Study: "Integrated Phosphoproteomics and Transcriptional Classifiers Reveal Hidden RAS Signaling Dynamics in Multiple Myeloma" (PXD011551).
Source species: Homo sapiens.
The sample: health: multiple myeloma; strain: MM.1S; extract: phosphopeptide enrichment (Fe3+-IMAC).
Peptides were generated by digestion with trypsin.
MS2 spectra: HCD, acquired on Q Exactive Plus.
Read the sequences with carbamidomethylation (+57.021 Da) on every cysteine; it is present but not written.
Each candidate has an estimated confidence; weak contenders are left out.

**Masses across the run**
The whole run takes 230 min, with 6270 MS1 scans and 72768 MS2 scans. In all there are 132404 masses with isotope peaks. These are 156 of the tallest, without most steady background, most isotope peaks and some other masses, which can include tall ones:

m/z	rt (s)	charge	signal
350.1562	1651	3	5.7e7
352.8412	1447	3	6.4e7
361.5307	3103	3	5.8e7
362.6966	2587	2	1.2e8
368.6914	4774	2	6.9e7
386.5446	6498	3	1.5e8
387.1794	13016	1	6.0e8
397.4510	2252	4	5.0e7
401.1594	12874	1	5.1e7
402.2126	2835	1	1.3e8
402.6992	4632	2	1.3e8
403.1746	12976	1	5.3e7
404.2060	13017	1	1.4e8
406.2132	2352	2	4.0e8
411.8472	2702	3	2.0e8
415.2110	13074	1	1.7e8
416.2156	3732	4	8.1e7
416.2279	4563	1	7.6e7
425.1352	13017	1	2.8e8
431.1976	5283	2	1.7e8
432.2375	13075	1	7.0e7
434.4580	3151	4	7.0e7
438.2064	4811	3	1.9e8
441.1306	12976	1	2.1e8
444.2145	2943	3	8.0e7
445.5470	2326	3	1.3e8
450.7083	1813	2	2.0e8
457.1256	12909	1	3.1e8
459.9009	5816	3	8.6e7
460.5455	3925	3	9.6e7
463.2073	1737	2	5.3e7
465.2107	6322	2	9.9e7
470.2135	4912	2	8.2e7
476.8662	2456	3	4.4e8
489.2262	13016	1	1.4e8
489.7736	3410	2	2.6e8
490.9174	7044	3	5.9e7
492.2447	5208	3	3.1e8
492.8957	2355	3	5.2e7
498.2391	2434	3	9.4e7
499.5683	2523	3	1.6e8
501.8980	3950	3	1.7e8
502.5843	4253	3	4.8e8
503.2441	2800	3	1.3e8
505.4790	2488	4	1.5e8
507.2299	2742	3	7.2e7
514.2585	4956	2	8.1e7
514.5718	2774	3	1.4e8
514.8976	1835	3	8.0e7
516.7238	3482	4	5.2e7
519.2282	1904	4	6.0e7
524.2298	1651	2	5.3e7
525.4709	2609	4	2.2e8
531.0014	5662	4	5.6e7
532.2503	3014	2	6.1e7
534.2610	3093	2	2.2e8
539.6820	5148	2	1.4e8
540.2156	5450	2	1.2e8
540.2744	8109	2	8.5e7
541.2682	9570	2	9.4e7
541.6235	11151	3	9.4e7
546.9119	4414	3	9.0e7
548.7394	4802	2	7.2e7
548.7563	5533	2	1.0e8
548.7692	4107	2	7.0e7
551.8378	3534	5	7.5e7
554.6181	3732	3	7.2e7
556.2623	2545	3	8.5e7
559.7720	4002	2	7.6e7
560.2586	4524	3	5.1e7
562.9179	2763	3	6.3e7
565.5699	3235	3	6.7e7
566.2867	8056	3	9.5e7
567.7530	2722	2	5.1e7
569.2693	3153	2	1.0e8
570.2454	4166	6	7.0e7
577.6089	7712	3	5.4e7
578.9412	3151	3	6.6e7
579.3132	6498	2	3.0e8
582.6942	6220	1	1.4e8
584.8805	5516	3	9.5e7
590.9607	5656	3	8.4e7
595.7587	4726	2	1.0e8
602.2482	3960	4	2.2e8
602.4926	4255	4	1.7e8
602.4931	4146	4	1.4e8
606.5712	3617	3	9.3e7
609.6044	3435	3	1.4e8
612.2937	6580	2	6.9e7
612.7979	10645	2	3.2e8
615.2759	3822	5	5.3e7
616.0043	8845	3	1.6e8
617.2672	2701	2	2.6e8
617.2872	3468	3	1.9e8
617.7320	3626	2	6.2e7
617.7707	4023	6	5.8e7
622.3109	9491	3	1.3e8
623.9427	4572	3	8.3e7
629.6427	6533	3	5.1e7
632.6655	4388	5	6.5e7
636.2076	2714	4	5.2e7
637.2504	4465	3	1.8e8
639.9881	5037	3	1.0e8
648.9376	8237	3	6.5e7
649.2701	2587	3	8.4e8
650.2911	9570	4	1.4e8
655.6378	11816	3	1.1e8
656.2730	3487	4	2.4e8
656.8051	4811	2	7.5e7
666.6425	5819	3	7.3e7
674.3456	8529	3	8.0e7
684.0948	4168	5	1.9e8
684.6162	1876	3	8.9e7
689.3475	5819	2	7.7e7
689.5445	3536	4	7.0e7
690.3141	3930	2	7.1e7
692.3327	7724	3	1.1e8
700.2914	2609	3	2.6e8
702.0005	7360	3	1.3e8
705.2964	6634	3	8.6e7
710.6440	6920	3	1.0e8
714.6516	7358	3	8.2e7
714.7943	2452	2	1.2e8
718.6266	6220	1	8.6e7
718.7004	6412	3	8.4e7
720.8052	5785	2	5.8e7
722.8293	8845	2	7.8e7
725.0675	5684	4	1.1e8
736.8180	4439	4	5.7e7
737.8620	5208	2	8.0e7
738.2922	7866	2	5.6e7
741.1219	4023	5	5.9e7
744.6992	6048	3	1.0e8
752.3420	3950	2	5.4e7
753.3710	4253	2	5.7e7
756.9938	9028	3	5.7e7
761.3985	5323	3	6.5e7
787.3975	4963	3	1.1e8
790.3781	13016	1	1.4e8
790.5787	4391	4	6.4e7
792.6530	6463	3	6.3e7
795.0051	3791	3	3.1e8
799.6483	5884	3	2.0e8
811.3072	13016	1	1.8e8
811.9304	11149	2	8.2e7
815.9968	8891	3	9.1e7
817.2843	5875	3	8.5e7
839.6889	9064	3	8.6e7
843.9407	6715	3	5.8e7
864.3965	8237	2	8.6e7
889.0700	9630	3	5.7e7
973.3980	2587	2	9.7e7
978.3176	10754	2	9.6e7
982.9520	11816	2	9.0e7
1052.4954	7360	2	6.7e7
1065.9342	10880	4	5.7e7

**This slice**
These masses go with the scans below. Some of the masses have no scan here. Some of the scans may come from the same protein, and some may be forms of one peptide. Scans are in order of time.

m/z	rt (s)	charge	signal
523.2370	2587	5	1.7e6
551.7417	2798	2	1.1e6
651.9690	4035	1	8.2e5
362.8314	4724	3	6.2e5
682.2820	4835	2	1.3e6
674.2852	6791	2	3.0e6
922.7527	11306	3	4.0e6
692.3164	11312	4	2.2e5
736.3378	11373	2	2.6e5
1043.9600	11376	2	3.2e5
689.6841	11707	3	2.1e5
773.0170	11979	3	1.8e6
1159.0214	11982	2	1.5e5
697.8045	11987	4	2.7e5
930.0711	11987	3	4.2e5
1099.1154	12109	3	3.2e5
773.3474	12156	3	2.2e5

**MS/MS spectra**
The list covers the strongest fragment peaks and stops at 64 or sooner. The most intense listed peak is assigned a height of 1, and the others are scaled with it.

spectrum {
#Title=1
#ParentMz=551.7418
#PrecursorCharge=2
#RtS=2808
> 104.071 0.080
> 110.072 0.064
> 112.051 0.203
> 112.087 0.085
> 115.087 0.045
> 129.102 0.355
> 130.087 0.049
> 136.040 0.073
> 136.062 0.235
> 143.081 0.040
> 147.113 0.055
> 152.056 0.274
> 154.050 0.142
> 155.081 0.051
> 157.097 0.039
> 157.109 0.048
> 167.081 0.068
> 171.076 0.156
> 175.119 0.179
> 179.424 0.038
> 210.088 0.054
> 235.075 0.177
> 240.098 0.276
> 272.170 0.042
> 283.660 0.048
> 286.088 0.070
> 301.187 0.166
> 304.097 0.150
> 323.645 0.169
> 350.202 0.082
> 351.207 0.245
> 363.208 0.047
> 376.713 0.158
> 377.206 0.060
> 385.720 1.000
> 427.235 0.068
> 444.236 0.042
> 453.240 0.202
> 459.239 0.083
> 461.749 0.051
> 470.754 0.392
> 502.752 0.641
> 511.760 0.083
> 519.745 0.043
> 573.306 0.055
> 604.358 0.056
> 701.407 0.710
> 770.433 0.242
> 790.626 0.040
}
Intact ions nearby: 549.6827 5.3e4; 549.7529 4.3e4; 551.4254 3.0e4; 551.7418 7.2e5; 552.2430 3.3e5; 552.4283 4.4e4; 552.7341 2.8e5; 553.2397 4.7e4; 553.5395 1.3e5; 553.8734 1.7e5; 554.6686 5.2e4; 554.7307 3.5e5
Identified fragments:
147.11,y1 +K
301.19,y3 +GP
604.36,y5 +FR
701.41,y6 +P
351.21,y6++
235.08,b2 +SM(ox)
129.10,y1-H2O
130.09,y1-NH3
770.43,y7-H3PO4
385.72,y7-H3PO4++
459.24,y8-H3PO4++
171.08,b2-CH4SO
304.10,b3-H3PO4
502.75,p-H3PO4++
519.75,p-CH4SO++
155.08,internal GP
112.09,Imm-R-NH3
Sequence: SM(ox)S(ph)PFRGPK [99%]
From: Membrane-associated tyrosine- and threonine-specific cdc2-inhibitory kinase (PKMYT1, Q99640)

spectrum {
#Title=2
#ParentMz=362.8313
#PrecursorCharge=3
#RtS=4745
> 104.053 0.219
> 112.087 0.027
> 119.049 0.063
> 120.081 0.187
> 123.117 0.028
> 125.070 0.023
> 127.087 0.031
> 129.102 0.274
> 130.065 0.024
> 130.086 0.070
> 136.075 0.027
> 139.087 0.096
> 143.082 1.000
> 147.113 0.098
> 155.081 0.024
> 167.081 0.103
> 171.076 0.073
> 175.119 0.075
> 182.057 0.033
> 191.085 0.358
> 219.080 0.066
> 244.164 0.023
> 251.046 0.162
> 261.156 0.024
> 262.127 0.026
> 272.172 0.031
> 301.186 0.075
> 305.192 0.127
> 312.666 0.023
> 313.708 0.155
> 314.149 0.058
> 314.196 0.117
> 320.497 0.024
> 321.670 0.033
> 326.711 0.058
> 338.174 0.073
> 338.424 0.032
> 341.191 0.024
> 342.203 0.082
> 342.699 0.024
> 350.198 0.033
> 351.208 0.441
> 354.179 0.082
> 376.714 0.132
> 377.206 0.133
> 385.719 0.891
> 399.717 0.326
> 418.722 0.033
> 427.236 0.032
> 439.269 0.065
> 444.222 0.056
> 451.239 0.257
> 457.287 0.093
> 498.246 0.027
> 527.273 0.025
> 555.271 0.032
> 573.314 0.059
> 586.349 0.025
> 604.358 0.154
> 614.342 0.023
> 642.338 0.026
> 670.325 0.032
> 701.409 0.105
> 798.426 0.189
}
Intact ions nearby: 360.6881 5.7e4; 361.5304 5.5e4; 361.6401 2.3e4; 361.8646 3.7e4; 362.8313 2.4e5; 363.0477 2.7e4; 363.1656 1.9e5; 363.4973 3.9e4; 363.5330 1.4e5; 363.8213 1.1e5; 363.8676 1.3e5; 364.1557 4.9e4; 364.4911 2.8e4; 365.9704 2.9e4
Relative to scan 1, the neutral mass is about 16.00 Da lighter. The peaks in common include scan 1's y1, y3, y5, y6 and y6++. Shifted by that mass: that scan's b2 to 219.08.
Identified fragments:
147.11,y1 +K
244.16,y2 +P
301.19,y3 +G
457.29,y4 +R
604.36,y5 +F
701.41,y6 +P
351.21,y6++
219.08,b2 +SM
129.10,y1-H2O
130.09,y1-NH3
342.70,y6-NH3++
385.72,y7-H3PO4++
451.24,y8-H3PO4++
191.09,a2
127.09,internal GP-CO
155.08,internal GP
104.05,Imm-M
112.09,Imm-R-NH3
120.08,Imm-F
Sequence: SMS(ph)PFRGPK [99%]
From: Membrane-associated tyrosine- and threonine-specific cdc2-inhibitory kinase (PKMYT1, Q99640)

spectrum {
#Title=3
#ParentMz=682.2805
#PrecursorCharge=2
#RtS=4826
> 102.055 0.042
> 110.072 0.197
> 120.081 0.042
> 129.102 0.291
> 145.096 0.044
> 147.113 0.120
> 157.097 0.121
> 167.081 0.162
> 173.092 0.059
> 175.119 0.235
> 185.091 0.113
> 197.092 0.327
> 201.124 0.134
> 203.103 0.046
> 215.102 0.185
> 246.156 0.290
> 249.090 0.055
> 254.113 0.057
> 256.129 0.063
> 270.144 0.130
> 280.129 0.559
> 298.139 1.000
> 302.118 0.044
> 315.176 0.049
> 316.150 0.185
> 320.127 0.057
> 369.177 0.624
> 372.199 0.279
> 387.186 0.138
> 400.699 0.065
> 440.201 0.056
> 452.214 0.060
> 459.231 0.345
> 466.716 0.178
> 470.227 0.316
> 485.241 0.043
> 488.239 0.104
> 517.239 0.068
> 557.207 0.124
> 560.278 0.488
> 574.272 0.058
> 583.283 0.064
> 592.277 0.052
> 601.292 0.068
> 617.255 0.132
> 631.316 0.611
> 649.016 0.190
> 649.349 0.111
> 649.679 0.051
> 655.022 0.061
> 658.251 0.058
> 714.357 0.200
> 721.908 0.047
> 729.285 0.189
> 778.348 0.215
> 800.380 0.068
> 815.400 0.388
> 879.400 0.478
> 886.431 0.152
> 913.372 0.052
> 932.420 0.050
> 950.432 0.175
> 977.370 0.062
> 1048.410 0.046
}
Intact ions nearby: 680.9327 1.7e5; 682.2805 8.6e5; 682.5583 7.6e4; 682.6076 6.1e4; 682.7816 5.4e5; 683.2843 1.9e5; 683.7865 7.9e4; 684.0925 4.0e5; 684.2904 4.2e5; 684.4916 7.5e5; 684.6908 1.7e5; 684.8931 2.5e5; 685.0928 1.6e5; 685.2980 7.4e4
Identified fragments:
175.12,y1 +R
246.16,y2 +A
557.21,y5 +SGS(ph)
658.25,y6 +T
729.29,y7 +A
977.37,y9 +TM(ox)
1048.41,y10 +A
215.10,b2 +(ac)-AT
316.15,b3 +T
387.19,b4 +A
488.24,b5 +T
315.18,y3-H3PO4
372.20,y4-H3PO4
459.23,y5-H3PO4
560.28,y6-H3PO4
631.32,y7-H3PO4
778.35,y8-H3PO4
879.40,y9-H3PO4
913.37,y9-CH4SO
440.20,y9-H3PO4++
950.43,y10-H3PO4
197.09,b2-H2O
298.14,b3-H2O
369.18,b4-H2O
470.23,b5-H2O
617.26,b6-H2O
145.10,internal TA-CO
173.09,internal TA
185.09,internal TT-H2O
203.10,internal TT
249.09,internal TM(ox)
302.12,internal ATM(ox)-H2O
320.13,internal ATM(ox)
Sequence: (ac)-ATTATM(ox)ATSGS(ph)AR [98%]
From: Eukaryotic initiation factor 4A-III (EIF4A3, P38919)

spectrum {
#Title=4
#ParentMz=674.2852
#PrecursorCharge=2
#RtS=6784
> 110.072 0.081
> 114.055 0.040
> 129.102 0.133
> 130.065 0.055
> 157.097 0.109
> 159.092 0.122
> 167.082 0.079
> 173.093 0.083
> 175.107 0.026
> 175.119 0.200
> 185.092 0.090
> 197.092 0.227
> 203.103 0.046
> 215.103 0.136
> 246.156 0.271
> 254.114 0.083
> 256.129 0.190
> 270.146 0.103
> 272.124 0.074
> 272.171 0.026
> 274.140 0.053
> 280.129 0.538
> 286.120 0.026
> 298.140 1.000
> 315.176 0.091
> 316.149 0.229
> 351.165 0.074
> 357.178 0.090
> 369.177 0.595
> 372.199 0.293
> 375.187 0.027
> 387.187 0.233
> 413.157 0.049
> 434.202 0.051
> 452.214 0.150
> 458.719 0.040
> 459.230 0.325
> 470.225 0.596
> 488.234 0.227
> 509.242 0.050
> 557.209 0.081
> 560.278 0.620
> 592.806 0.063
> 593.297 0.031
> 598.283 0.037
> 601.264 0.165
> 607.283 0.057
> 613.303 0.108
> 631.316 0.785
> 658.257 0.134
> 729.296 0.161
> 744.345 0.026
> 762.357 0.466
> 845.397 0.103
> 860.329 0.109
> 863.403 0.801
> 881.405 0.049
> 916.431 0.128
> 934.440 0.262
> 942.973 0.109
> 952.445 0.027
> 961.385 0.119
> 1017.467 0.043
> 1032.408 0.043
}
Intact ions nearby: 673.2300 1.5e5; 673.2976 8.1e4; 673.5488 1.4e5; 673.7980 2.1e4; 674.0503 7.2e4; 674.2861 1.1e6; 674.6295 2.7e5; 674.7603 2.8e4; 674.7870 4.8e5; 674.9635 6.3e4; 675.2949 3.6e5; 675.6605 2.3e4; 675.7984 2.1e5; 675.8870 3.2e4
Against scan 3, the neutral mass is about 15.99 Da lighter. The peaks in common include scan 3's b3, b4, b5, y1, y2, y5, y6 and y7. Shifted by that mass: that scan's y9 to 961.39, y10 to 1032.41.
Identified fragments:
175.12,y1 +R
246.16,y2 +A
413.16,y3 +S(ph)
557.21,y5 +SG
658.26,y6 +T
729.30,y7 +A
860.33,y8 +M
961.39,y9 +T
1032.41,y10 +A
114.06,b1 +(ac)-A
215.10,b2 +T
316.15,b3 +T
387.19,b4 +A
488.23,b5 +T
315.18,y3-H3PO4
372.20,y4-H3PO4
459.23,y5-H3PO4
560.28,y6-H3PO4
631.32,y7-H3PO4
762.36,y8-H3PO4
863.40,y9-H3PO4
934.44,y10-H3PO4
197.09,b2-H2O
298.14,b3-H2O
369.18,b4-H2O
470.23,b5-H2O
601.26,b6-H2O
173.09,internal TA
175.11,internal TT-CO
185.09,internal TT-H2O
203.10,internal TT
256.13,internal TTA-H2O
274.14,internal TTA
375.19,internal TTAT
Sequence: (ac)-ATTATMATSGS(ph)AR [99%]
From: Eukaryotic initiation factor 4A-III (EIF4A3, P38919)

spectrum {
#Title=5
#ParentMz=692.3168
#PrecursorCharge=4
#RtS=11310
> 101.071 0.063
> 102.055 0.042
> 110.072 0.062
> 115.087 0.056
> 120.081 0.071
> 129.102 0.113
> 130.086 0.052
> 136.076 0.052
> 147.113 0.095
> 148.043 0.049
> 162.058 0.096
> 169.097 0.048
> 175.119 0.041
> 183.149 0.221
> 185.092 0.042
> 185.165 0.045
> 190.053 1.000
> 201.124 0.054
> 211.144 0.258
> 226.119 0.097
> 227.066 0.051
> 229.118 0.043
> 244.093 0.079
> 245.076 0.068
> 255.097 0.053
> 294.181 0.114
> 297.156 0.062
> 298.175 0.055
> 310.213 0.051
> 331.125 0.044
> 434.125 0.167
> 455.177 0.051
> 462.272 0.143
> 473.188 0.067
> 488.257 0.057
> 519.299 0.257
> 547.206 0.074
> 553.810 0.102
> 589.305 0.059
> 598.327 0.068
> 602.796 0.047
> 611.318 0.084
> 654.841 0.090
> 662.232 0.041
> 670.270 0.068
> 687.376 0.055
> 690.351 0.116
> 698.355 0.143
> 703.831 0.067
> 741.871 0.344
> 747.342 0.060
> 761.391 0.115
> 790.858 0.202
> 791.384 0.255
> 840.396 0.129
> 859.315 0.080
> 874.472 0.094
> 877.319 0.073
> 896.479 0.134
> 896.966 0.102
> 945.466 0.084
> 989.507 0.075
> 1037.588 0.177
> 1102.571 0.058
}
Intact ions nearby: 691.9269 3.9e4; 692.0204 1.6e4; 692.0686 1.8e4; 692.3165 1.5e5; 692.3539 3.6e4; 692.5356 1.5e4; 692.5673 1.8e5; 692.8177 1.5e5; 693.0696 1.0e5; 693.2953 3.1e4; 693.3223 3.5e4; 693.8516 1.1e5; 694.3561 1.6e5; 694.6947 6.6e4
Identified fragments:
147.11,y1 +K
294.18,y2 +F
462.27,y4 +PA
687.38,y6 +PQ
1037.59,y9 +PPR
519.30,y9++
602.80,y10++ +S(ph)
703.83,y12++ +SD
747.34,y13++ +S
790.86,y14++ +S
840.40,y15++ +V
945.47,y17++ +PL
190.05,b1 +(ac)-M(ox)
434.13,b3 +ED
547.21,b4 +L
662.23,b5 +D
877.32,b7 +QS
129.10,y1-H2O
130.09,y1-NH3
553.81,y10-H3PO4++
611.32,y11-H3PO4++
654.84,y12-H3PO4++
698.36,y13-H3PO4++
741.87,y14-H3PO4++
896.48,y17-H3PO4++
255.10,b2-CH4SO
859.32,b7-H2O
162.06,a1
169.10,internal PA
183.15,internal PL-CO
185.09,internal SP
201.12,internal DL-CO
211.14,internal PL
226.12,internal PQ
227.07,internal ED-H2O
229.12,internal DL
244.09,internal DQ
245.08,internal ED
297.16,internal QPA
298.18,internal SPL
310.21,internal PLV
331.13,internal DQS
473.19,internal EDLD
101.07,Imm-Q
102.06,Imm-E
120.08,Imm-F
Sequence: (ac)-M(ox)EDLDQSPLVSSSDS(ph)PPRPQPAFK [99%]
From: Reticulon-4 (RTN4, Q9NQC3)

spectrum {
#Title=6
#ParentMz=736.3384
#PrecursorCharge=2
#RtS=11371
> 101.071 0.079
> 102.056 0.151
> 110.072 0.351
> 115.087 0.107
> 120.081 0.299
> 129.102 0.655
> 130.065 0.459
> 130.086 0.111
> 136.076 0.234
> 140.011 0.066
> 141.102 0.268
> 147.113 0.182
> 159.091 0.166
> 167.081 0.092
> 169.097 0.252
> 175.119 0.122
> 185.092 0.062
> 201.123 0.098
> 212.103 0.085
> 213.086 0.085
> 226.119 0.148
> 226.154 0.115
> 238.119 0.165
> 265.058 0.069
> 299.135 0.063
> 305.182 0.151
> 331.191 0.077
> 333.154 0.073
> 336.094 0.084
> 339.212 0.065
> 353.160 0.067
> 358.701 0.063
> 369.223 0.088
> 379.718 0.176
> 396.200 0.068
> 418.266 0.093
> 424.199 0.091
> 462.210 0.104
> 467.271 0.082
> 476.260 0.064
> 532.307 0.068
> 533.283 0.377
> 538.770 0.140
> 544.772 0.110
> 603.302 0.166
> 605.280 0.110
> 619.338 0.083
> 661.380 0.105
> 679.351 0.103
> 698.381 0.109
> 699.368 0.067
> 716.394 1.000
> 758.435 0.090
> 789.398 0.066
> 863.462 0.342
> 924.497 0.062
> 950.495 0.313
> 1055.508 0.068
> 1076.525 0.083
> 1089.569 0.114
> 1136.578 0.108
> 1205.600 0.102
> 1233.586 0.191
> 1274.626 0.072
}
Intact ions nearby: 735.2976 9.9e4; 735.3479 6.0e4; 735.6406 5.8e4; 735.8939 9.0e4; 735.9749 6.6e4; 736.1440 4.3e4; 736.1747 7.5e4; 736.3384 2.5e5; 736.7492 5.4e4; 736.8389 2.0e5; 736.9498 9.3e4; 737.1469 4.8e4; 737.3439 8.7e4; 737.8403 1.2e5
Identified fragments:
147.11,y1 +K
305.18,y3 +GT
418.27,y4 +L
532.31,y5 +N
619.34,y6 +S
716.39,y7 +P
358.70,y7++
863.46,y8 +F
950.50,y9 +S
1136.58,y10 +W
169.10,b2 +AP
336.09,b3 +S(ph)
129.10,y1-H2O
130.09,y1-NH3
698.38,y7-H2O
699.37,y7-NH3
1205.60,y11-H3PO4
603.30,y11-H3PO4++
238.12,b3-H3PO4
424.20,b4-H3PO4
141.10,a2
167.08,internal PS-H2O
185.09,internal PS
265.06,internal PS(ph)
299.14,internal PSN
120.08,Imm-F
159.09,Imm-W
Sequence: APS(ph)WSFPSNLGTK [99%]
From: Diphthine methyltransferase (DPH7, Q9BTV6)

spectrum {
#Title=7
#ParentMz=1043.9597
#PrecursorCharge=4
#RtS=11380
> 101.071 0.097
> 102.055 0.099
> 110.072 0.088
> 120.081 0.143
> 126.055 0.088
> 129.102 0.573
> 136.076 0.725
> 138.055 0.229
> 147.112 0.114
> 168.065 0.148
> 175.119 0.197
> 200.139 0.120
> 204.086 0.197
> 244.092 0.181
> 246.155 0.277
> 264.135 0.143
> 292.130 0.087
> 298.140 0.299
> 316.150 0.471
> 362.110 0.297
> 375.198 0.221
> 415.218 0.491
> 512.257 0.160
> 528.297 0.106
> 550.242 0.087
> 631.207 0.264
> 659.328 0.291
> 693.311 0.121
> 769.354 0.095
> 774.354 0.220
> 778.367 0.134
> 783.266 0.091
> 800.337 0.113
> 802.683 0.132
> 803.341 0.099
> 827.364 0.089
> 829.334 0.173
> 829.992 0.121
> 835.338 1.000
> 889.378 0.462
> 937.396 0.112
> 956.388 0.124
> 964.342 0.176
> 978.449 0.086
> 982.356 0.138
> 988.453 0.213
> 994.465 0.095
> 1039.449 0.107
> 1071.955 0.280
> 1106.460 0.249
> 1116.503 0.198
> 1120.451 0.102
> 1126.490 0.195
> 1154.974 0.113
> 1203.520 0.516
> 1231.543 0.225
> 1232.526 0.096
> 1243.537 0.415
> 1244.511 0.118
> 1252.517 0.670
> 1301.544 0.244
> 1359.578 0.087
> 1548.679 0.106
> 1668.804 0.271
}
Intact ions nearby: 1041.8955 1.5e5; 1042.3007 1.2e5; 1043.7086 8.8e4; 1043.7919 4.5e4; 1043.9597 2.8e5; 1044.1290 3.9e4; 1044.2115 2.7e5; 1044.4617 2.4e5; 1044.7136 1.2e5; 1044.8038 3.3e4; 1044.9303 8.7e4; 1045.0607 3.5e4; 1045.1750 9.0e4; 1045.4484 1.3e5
Identified fragments:
175.12,y1 +R
246.16,y2 +A
375.20,y3 +E
512.26,y4 +H
659.33,y5 +F
774.35,y6 +D
889.38,y7 +D
988.45,y8 +V
1116.50,y9 +Q
1231.54,y10 +D
1359.58,y11 +Q
937.40,y15++
1071.96,y18++ +PGD
1252.52,y21++ +PPS(ph)
835.34,y21+++
1106.46,y29+++
200.14,b2 +AK
693.31,b14++
778.37,b16++ +LG
1668.80,b17 +L
550.24,y9-NH3++
1154.97,y20-H3PO4++
1203.52,y21-H3PO4++
769.35,b16-H2O++
1039.45,p-NH3++++
244.09,internal EN
264.14,internal YQ-CO
292.13,internal YQ
362.11,internal PPS(ph)
631.21,internal PPS(ph)PGD
101.07,Imm-Q
102.06,Imm-E
110.07,Imm-H
120.08,Imm-F
136.08,Imm-Y
Sequence: AKAGPTLTDENGDDLGLPPS(ph)PGDTSYYQDQVDDFHEAR with an M+1 precursor [98%]
From: Something about silencing protein 10 (UTP3, Q9NQZ2)

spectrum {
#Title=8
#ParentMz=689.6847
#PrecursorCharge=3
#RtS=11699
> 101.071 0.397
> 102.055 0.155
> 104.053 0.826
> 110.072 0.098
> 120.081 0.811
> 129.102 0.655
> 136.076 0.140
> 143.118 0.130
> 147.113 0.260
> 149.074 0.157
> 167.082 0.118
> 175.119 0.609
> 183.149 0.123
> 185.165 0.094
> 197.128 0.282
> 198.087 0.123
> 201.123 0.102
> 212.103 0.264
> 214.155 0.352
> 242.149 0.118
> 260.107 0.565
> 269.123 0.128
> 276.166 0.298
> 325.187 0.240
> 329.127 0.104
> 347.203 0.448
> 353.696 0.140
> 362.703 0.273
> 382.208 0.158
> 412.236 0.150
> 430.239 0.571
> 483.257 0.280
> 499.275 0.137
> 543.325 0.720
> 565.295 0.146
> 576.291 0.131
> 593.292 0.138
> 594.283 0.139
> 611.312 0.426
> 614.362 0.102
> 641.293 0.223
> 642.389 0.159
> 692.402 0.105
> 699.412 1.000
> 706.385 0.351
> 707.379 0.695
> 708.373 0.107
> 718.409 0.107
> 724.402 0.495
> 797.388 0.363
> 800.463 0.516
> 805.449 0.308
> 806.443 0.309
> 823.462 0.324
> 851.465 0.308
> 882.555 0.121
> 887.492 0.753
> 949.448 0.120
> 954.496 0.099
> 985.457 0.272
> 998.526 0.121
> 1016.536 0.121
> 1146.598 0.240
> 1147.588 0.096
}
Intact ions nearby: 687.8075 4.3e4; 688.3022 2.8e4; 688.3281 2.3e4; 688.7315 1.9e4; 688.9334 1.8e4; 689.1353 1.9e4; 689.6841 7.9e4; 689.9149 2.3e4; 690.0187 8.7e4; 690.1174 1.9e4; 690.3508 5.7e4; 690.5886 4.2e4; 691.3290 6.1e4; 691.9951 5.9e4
Identified fragments:
175.12,y1 +R
276.17,y2 +T
347.20,y3 +A
641.29,y5 +LT(ph)
797.39,y7 +GV
985.46,y9 +ST
242.15,b2 +QL
611.31,b6
724.40,b7 +L
823.46,b8 +V
954.50,b9 +M
430.24,y4-H3PO4
543.33,y5-H3PO4
642.39,y6-H3PO4
699.41,y7-H3PO4
800.46,y8-H3PO4
887.49,y9-H3PO4
1146.60,y11-H3PO4
325.19,b3-H2O
382.21,b4-H2O
594.28,b6-NH3
706.39,b7-H2O
707.38,b7-NH3
805.45,b8-H2O
806.44,b8-NH3
101.07,a1
214.16,a2
212.10,internal PN
260.11,internal MQ
269.12,internal GPN
104.05,Imm-M
Sequence: QLTGPNLVMQSTGVLT(ph)ATR [99%]
From: Protein EVI2A (EVI2A, P22794)

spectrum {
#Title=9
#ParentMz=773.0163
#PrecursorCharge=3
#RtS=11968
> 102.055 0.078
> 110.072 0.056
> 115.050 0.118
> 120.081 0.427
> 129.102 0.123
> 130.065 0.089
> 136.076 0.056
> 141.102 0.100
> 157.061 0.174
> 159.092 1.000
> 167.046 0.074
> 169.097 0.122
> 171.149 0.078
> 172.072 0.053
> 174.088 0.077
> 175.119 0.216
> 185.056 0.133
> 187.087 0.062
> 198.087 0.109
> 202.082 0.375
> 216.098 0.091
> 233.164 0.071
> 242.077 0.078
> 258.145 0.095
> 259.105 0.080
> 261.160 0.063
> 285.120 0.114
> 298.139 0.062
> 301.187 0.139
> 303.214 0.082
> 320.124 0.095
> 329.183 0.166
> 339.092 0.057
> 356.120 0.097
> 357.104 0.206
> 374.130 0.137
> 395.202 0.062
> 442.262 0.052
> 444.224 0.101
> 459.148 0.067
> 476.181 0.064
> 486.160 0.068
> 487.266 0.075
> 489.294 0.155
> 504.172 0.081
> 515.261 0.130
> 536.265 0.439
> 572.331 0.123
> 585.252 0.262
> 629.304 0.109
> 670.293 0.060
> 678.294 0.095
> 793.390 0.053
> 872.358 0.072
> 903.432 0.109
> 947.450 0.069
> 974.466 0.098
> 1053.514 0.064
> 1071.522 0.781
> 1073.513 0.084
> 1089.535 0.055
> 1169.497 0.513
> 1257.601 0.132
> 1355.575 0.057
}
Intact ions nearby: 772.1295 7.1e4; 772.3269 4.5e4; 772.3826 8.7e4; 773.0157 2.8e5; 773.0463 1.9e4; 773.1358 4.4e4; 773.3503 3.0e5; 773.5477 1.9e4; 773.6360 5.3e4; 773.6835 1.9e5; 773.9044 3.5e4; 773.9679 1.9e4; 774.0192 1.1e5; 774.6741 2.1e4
Identified fragments:
175.12,y1 +R
303.21,y2 +K
489.29,y3 +W
872.36,y6 +SDT(ph)
1169.50,y9 +PAE
585.25,y9++
1355.58,y10 +W
678.29,y10++
202.08,b2 +SN
259.11,b3 +G
374.13,b4 +D
572.33,y4-H3PO4
903.43,y7-H3PO4
974.47,y8-H3PO4
1071.52,y9-H3PO4
536.27,y9-H3PO4++
1257.60,y10-H3PO4
629.30,y10-H3PO4++
793.39,y14-H3PO4++
185.06,b2-NH3
242.08,b3-NH3
356.12,b4-H2O
357.10,b4-NH3
504.17,b5-NH3
174.09,a2
141.10,internal PA-CO
169.10,internal PA
172.07,internal NG
198.09,internal ASG-H2O
216.10,internal ASG
233.16,internal FL-CO
258.15,internal SGL
261.16,internal FL
298.14,internal PAE
320.12,internal GDF
329.18,internal LASG
444.22,internal SGLW
102.06,Imm-E
120.08,Imm-F
159.09,Imm-W
Sequence: SNGDFLASGLWPAESDT(ph)WKR [90%]; else SNGDFLASGLWPAES(ph)DTWKR [10%]
From: Protein EVI2A (EVI2A, P22794)

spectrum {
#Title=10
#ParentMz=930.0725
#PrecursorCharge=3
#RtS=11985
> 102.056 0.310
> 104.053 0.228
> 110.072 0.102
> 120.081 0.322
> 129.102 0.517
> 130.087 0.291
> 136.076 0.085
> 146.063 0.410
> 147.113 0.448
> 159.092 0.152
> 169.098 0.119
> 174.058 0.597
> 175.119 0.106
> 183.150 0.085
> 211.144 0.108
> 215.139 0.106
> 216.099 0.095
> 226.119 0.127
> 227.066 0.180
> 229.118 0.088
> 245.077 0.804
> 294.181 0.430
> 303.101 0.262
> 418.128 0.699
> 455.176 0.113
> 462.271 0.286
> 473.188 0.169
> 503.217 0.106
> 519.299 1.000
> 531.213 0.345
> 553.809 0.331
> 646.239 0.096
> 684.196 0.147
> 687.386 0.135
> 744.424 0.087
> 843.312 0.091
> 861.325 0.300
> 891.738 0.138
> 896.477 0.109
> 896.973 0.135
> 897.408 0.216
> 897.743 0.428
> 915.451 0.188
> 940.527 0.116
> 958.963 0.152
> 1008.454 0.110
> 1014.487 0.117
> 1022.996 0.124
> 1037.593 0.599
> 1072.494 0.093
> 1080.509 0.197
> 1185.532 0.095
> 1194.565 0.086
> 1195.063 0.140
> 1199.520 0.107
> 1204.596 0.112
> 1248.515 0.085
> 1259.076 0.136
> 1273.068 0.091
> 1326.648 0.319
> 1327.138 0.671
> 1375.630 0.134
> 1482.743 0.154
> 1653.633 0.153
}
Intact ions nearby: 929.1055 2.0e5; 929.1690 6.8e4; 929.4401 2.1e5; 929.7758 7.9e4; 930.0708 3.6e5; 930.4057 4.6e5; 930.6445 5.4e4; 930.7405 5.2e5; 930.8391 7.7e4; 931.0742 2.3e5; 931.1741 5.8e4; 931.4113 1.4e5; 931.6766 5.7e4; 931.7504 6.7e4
Against scan 5, the neutral mass is about 21.96 Da heavier. Shared peaks include that scan's y1, y2, y4, y6, y9 and y9++.
Identified fragments:
147.11,y1 +K
294.18,y2 +F
462.27,y4 +PA
687.39,y6 +PQ
940.53,y8 +PR
1037.59,y9 +P
519.30,y9++
1204.60,y10 +S(ph)
129.10,y1-H2O
130.09,y1-NH3
553.81,y10-H3PO4++
1482.74,y14-H3PO4
896.48,y17-H3PO4++
1653.63,b15-H3PO4
897.41,p-H3PO4+++
473.19,internal EDLD
102.06,Imm-E
104.05,Imm-M
120.08,Imm-F
896.97,y17-H3PO4++ iso1
897.74,p-H3PO4+++ iso1
Sequence: MEDLDQS(ph)PLVSSSDS(ph)PPRPQPAFK [85%]
From: Reticulon-4 (RTN4, Q9NQC3)

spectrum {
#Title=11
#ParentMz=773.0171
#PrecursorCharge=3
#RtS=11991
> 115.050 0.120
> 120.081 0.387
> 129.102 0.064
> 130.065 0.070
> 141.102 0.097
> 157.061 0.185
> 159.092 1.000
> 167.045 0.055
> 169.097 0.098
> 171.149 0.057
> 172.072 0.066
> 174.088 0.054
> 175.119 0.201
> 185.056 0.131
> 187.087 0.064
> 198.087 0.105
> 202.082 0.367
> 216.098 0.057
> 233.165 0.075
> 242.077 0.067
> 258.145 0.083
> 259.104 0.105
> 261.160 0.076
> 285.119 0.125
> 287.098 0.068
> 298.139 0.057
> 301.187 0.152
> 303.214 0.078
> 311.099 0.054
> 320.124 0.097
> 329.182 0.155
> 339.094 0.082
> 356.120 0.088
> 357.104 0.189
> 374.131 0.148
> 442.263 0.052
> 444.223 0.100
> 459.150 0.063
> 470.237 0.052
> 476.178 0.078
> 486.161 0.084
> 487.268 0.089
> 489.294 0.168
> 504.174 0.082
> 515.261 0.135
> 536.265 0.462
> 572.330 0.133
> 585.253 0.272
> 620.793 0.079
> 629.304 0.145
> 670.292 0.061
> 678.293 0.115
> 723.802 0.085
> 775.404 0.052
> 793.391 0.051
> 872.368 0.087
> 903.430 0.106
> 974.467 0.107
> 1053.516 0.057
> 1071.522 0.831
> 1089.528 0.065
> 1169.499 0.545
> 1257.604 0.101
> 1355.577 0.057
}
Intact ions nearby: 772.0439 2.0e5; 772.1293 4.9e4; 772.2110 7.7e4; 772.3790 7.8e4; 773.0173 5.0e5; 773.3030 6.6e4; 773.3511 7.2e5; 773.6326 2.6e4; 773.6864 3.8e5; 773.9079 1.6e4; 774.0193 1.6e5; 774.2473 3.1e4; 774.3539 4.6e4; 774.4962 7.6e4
Same precursor as scan 9 and at about the same time. The peaks in common include that scan's y1, y2, y3, y6, y9, y9++, y10 and y10++.
Identified fragments:
175.12,y1 +R
303.21,y2 +K
489.29,y3 +W
872.37,y6 +SDT(ph)
1169.50,y9 +PAE
585.25,y9++
1355.58,y10 +W
678.29,y10++
202.08,b2 +SN
259.10,b3 +G
374.13,b4 +D
572.33,y4-H3PO4
903.43,y7-H3PO4
974.47,y8-H3PO4
1071.52,y9-H3PO4
536.27,y9-H3PO4++
1257.60,y10-H3PO4
629.30,y10-H3PO4++
793.39,y14-H3PO4++
185.06,b2-NH3
242.08,b3-NH3
356.12,b4-H2O
357.10,b4-NH3
504.17,b5-NH3
174.09,a2
141.10,internal PA-CO
169.10,internal PA
172.07,internal NG
198.09,internal ASG-H2O
216.10,internal ASG
233.17,internal FL-CO
258.15,internal SGL
261.16,internal FL
287.10,internal NGD
298.14,internal PAE
320.12,internal GDF
329.18,internal LASG
444.22,internal SGLW
120.08,Imm-F
159.09,Imm-W
Sequence: SNGDFLASGLWPAESDT(ph)WKR [90%]; else SNGDFLASGLWPAES(ph)DTWKR [10%]
From: Protein EVI2A (EVI2A, P22794)

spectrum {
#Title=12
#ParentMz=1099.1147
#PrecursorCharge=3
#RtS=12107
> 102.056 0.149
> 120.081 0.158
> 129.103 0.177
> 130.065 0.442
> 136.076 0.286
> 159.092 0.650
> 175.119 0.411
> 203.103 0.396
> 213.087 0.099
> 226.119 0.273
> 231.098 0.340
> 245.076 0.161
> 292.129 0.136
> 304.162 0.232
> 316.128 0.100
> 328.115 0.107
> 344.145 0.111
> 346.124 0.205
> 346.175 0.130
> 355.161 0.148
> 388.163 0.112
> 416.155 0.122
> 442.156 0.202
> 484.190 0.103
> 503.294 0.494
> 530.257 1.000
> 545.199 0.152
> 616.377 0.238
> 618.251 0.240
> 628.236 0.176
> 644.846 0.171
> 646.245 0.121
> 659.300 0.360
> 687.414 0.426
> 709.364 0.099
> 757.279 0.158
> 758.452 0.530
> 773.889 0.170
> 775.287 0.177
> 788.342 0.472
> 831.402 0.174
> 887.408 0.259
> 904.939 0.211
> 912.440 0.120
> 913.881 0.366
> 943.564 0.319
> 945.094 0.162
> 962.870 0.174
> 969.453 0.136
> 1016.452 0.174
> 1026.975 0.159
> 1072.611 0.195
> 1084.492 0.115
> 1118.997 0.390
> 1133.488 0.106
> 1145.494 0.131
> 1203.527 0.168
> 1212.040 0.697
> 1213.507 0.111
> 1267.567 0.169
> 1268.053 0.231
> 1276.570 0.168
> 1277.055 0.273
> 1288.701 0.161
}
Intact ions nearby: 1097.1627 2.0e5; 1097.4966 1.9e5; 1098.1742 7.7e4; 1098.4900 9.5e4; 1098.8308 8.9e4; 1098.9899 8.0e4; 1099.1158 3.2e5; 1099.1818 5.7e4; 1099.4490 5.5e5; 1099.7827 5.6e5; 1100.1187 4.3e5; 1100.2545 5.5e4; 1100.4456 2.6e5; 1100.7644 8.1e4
Identified fragments:
175.12,y1 +R
503.29,y4 +SQL
616.38,y5 +I
687.41,y6 +A
758.45,y7 +A
943.56,y9 +GK
1072.61,y10 +E
644.85,y12++ +SE
709.36,y13++ +E
773.89,y14++ +E
831.40,y15++ +D
904.94,y16++ +F
969.45,y17++ +E
1026.98,y18++ +D
1084.49,y19++ +D
231.10,b2 +TE
346.12,b3 +D
646.25,b6 +GGW
775.29,b7 +E
1119.00,y20-H3PO4++
1212.04,y21-H3PO4++
213.09,b2-H2O
328.12,b3-H2O
442.16,b5-H2O
628.24,b6-H2O
757.28,b7-H2O
203.10,a2
618.25,a6
245.08,internal ED
316.13,internal WE
416.16,internal DGGW
102.06,Imm-E
120.08,Imm-F
159.09,Imm-W
Sequence: TEDGGWEWS(ph)DDEFDEESEEGKAAISQLR [99%]
From: Serine/threonine-protein kinase OSR1 (OXSR1, O95747)

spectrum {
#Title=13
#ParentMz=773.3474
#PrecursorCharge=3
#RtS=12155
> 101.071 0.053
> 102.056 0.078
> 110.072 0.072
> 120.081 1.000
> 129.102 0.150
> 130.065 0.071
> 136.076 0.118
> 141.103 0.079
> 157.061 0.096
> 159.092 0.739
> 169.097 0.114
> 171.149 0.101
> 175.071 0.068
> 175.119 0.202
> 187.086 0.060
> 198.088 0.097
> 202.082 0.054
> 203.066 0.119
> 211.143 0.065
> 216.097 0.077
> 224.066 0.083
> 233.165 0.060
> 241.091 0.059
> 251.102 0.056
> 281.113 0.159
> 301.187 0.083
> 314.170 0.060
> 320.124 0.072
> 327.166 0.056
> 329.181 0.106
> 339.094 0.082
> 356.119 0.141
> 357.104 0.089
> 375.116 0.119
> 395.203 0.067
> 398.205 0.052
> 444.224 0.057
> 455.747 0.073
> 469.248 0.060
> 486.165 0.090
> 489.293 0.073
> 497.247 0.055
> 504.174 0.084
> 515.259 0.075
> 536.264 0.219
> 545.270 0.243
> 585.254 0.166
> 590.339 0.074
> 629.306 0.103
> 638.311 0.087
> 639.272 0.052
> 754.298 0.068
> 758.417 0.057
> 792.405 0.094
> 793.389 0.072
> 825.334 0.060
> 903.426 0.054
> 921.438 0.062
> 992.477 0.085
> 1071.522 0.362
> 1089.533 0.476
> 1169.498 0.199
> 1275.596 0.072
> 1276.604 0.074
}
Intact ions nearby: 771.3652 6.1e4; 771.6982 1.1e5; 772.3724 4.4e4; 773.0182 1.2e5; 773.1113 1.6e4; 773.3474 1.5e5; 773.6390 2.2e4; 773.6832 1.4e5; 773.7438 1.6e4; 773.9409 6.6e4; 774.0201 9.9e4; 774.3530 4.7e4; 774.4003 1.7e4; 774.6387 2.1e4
Relative to scan 11, this peptide measures about 0.99 Da heavier. Recurring here: scan 11's y1 and y3. Moved by the same mass: that scan's b2 to 203.07, b4 to 375.12.
Identified fragments:
175.12,y1 +R
489.29,y3 +WK
590.34,y4 +T
792.41,y6 +SD
921.44,y7 +E
992.48,y8 +A
1089.53,y9 +P
545.27,y9++
1275.60,y10 +W
638.31,y10++
203.07,b2 +SN(deam)
375.12,b4 +GD
903.43,y7-H2O
1071.52,y9-H2O
536.26,y9-H2O++
629.31,y10-H2O++
793.39,y14-H3PO4++
357.10,b4-H2O
504.17,b5-H2O
175.07,a2
141.10,internal PA-CO
169.10,internal PA
320.12,internal GDF
102.06,Imm-E
120.08,Imm-F
159.09,Imm-W
1276.60,y10 iso1
Sequence: SN(deam)GDFLAS(ph)GLWPAESDTWKR [60%]; else SNGDFLAS(ph)GLWPAESDTWKR with an M+1 precursor [25%]
From: Protein EVI2A (EVI2A, P22794)

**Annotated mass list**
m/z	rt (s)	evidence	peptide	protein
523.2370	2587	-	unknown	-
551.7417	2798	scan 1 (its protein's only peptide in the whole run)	SM(ox)S(ph)PFRGPK	PKMYT1 (rests on one peptide)
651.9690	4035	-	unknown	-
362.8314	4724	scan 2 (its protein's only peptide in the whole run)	SMS(ph)PFRGPK	PKMYT1 (rests on one peptide)
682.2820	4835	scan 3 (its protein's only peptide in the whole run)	(ac)-ATTATM(ox)ATSGS(ph)AR	EIF4A3 (rests on one peptide)
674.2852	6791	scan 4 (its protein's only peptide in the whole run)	(ac)-ATTATMATSGS(ph)AR	EIF4A3 (rests on one peptide)
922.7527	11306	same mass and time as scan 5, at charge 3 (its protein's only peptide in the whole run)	(ac)-M(ox)EDLDQSPLVSSSDS(ph)PPRPQPAFK	RTN4 (rests on one peptide)
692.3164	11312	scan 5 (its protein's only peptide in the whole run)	(ac)-M(ox)EDLDQSPLVSSSDS(ph)PPRPQPAFK	RTN4 (rests on one peptide)
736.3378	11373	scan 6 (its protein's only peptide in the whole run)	APS(ph)WSFPSNLGTK	DPH7 (rests on one peptide)
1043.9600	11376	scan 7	AKAGPTLTDENGDDLGLPPS(ph)PGDTSYYQDQVDDFHEAR with an M+1 precursor	UTP3
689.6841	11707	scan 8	QLTGPNLVMQSTGVLT(ph)ATR	EVI2A
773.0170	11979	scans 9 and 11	SNGDFLASGLWPAESDT(ph)WKR (site uncertain)	EVI2A
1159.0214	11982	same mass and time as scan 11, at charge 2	SNGDFLASGLWPAESDT(ph)WKR (site uncertain)	EVI2A
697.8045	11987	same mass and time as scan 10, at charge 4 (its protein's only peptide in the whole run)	MEDLDQS(ph)PLVSSSDS(ph)PPRPQPAFK	RTN4 (rests on one peptide)
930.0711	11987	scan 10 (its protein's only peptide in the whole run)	MEDLDQS(ph)PLVSSSDS(ph)PPRPQPAFK	RTN4 (rests on one peptide)
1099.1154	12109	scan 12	TEDGGWEWS(ph)DDEFDEESEEGKAAISQLR	OXSR1
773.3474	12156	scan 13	SN(deam)GDFLAS(ph)GLWPAESDTWKR (uncertain)	EVI2A

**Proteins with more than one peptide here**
- Scans 8, 9, 11 and 13: 2 peptides of Protein EVI2A (EVI2A, P22794). These scans cover residues 179-198 and 201-219 of its 236 residues.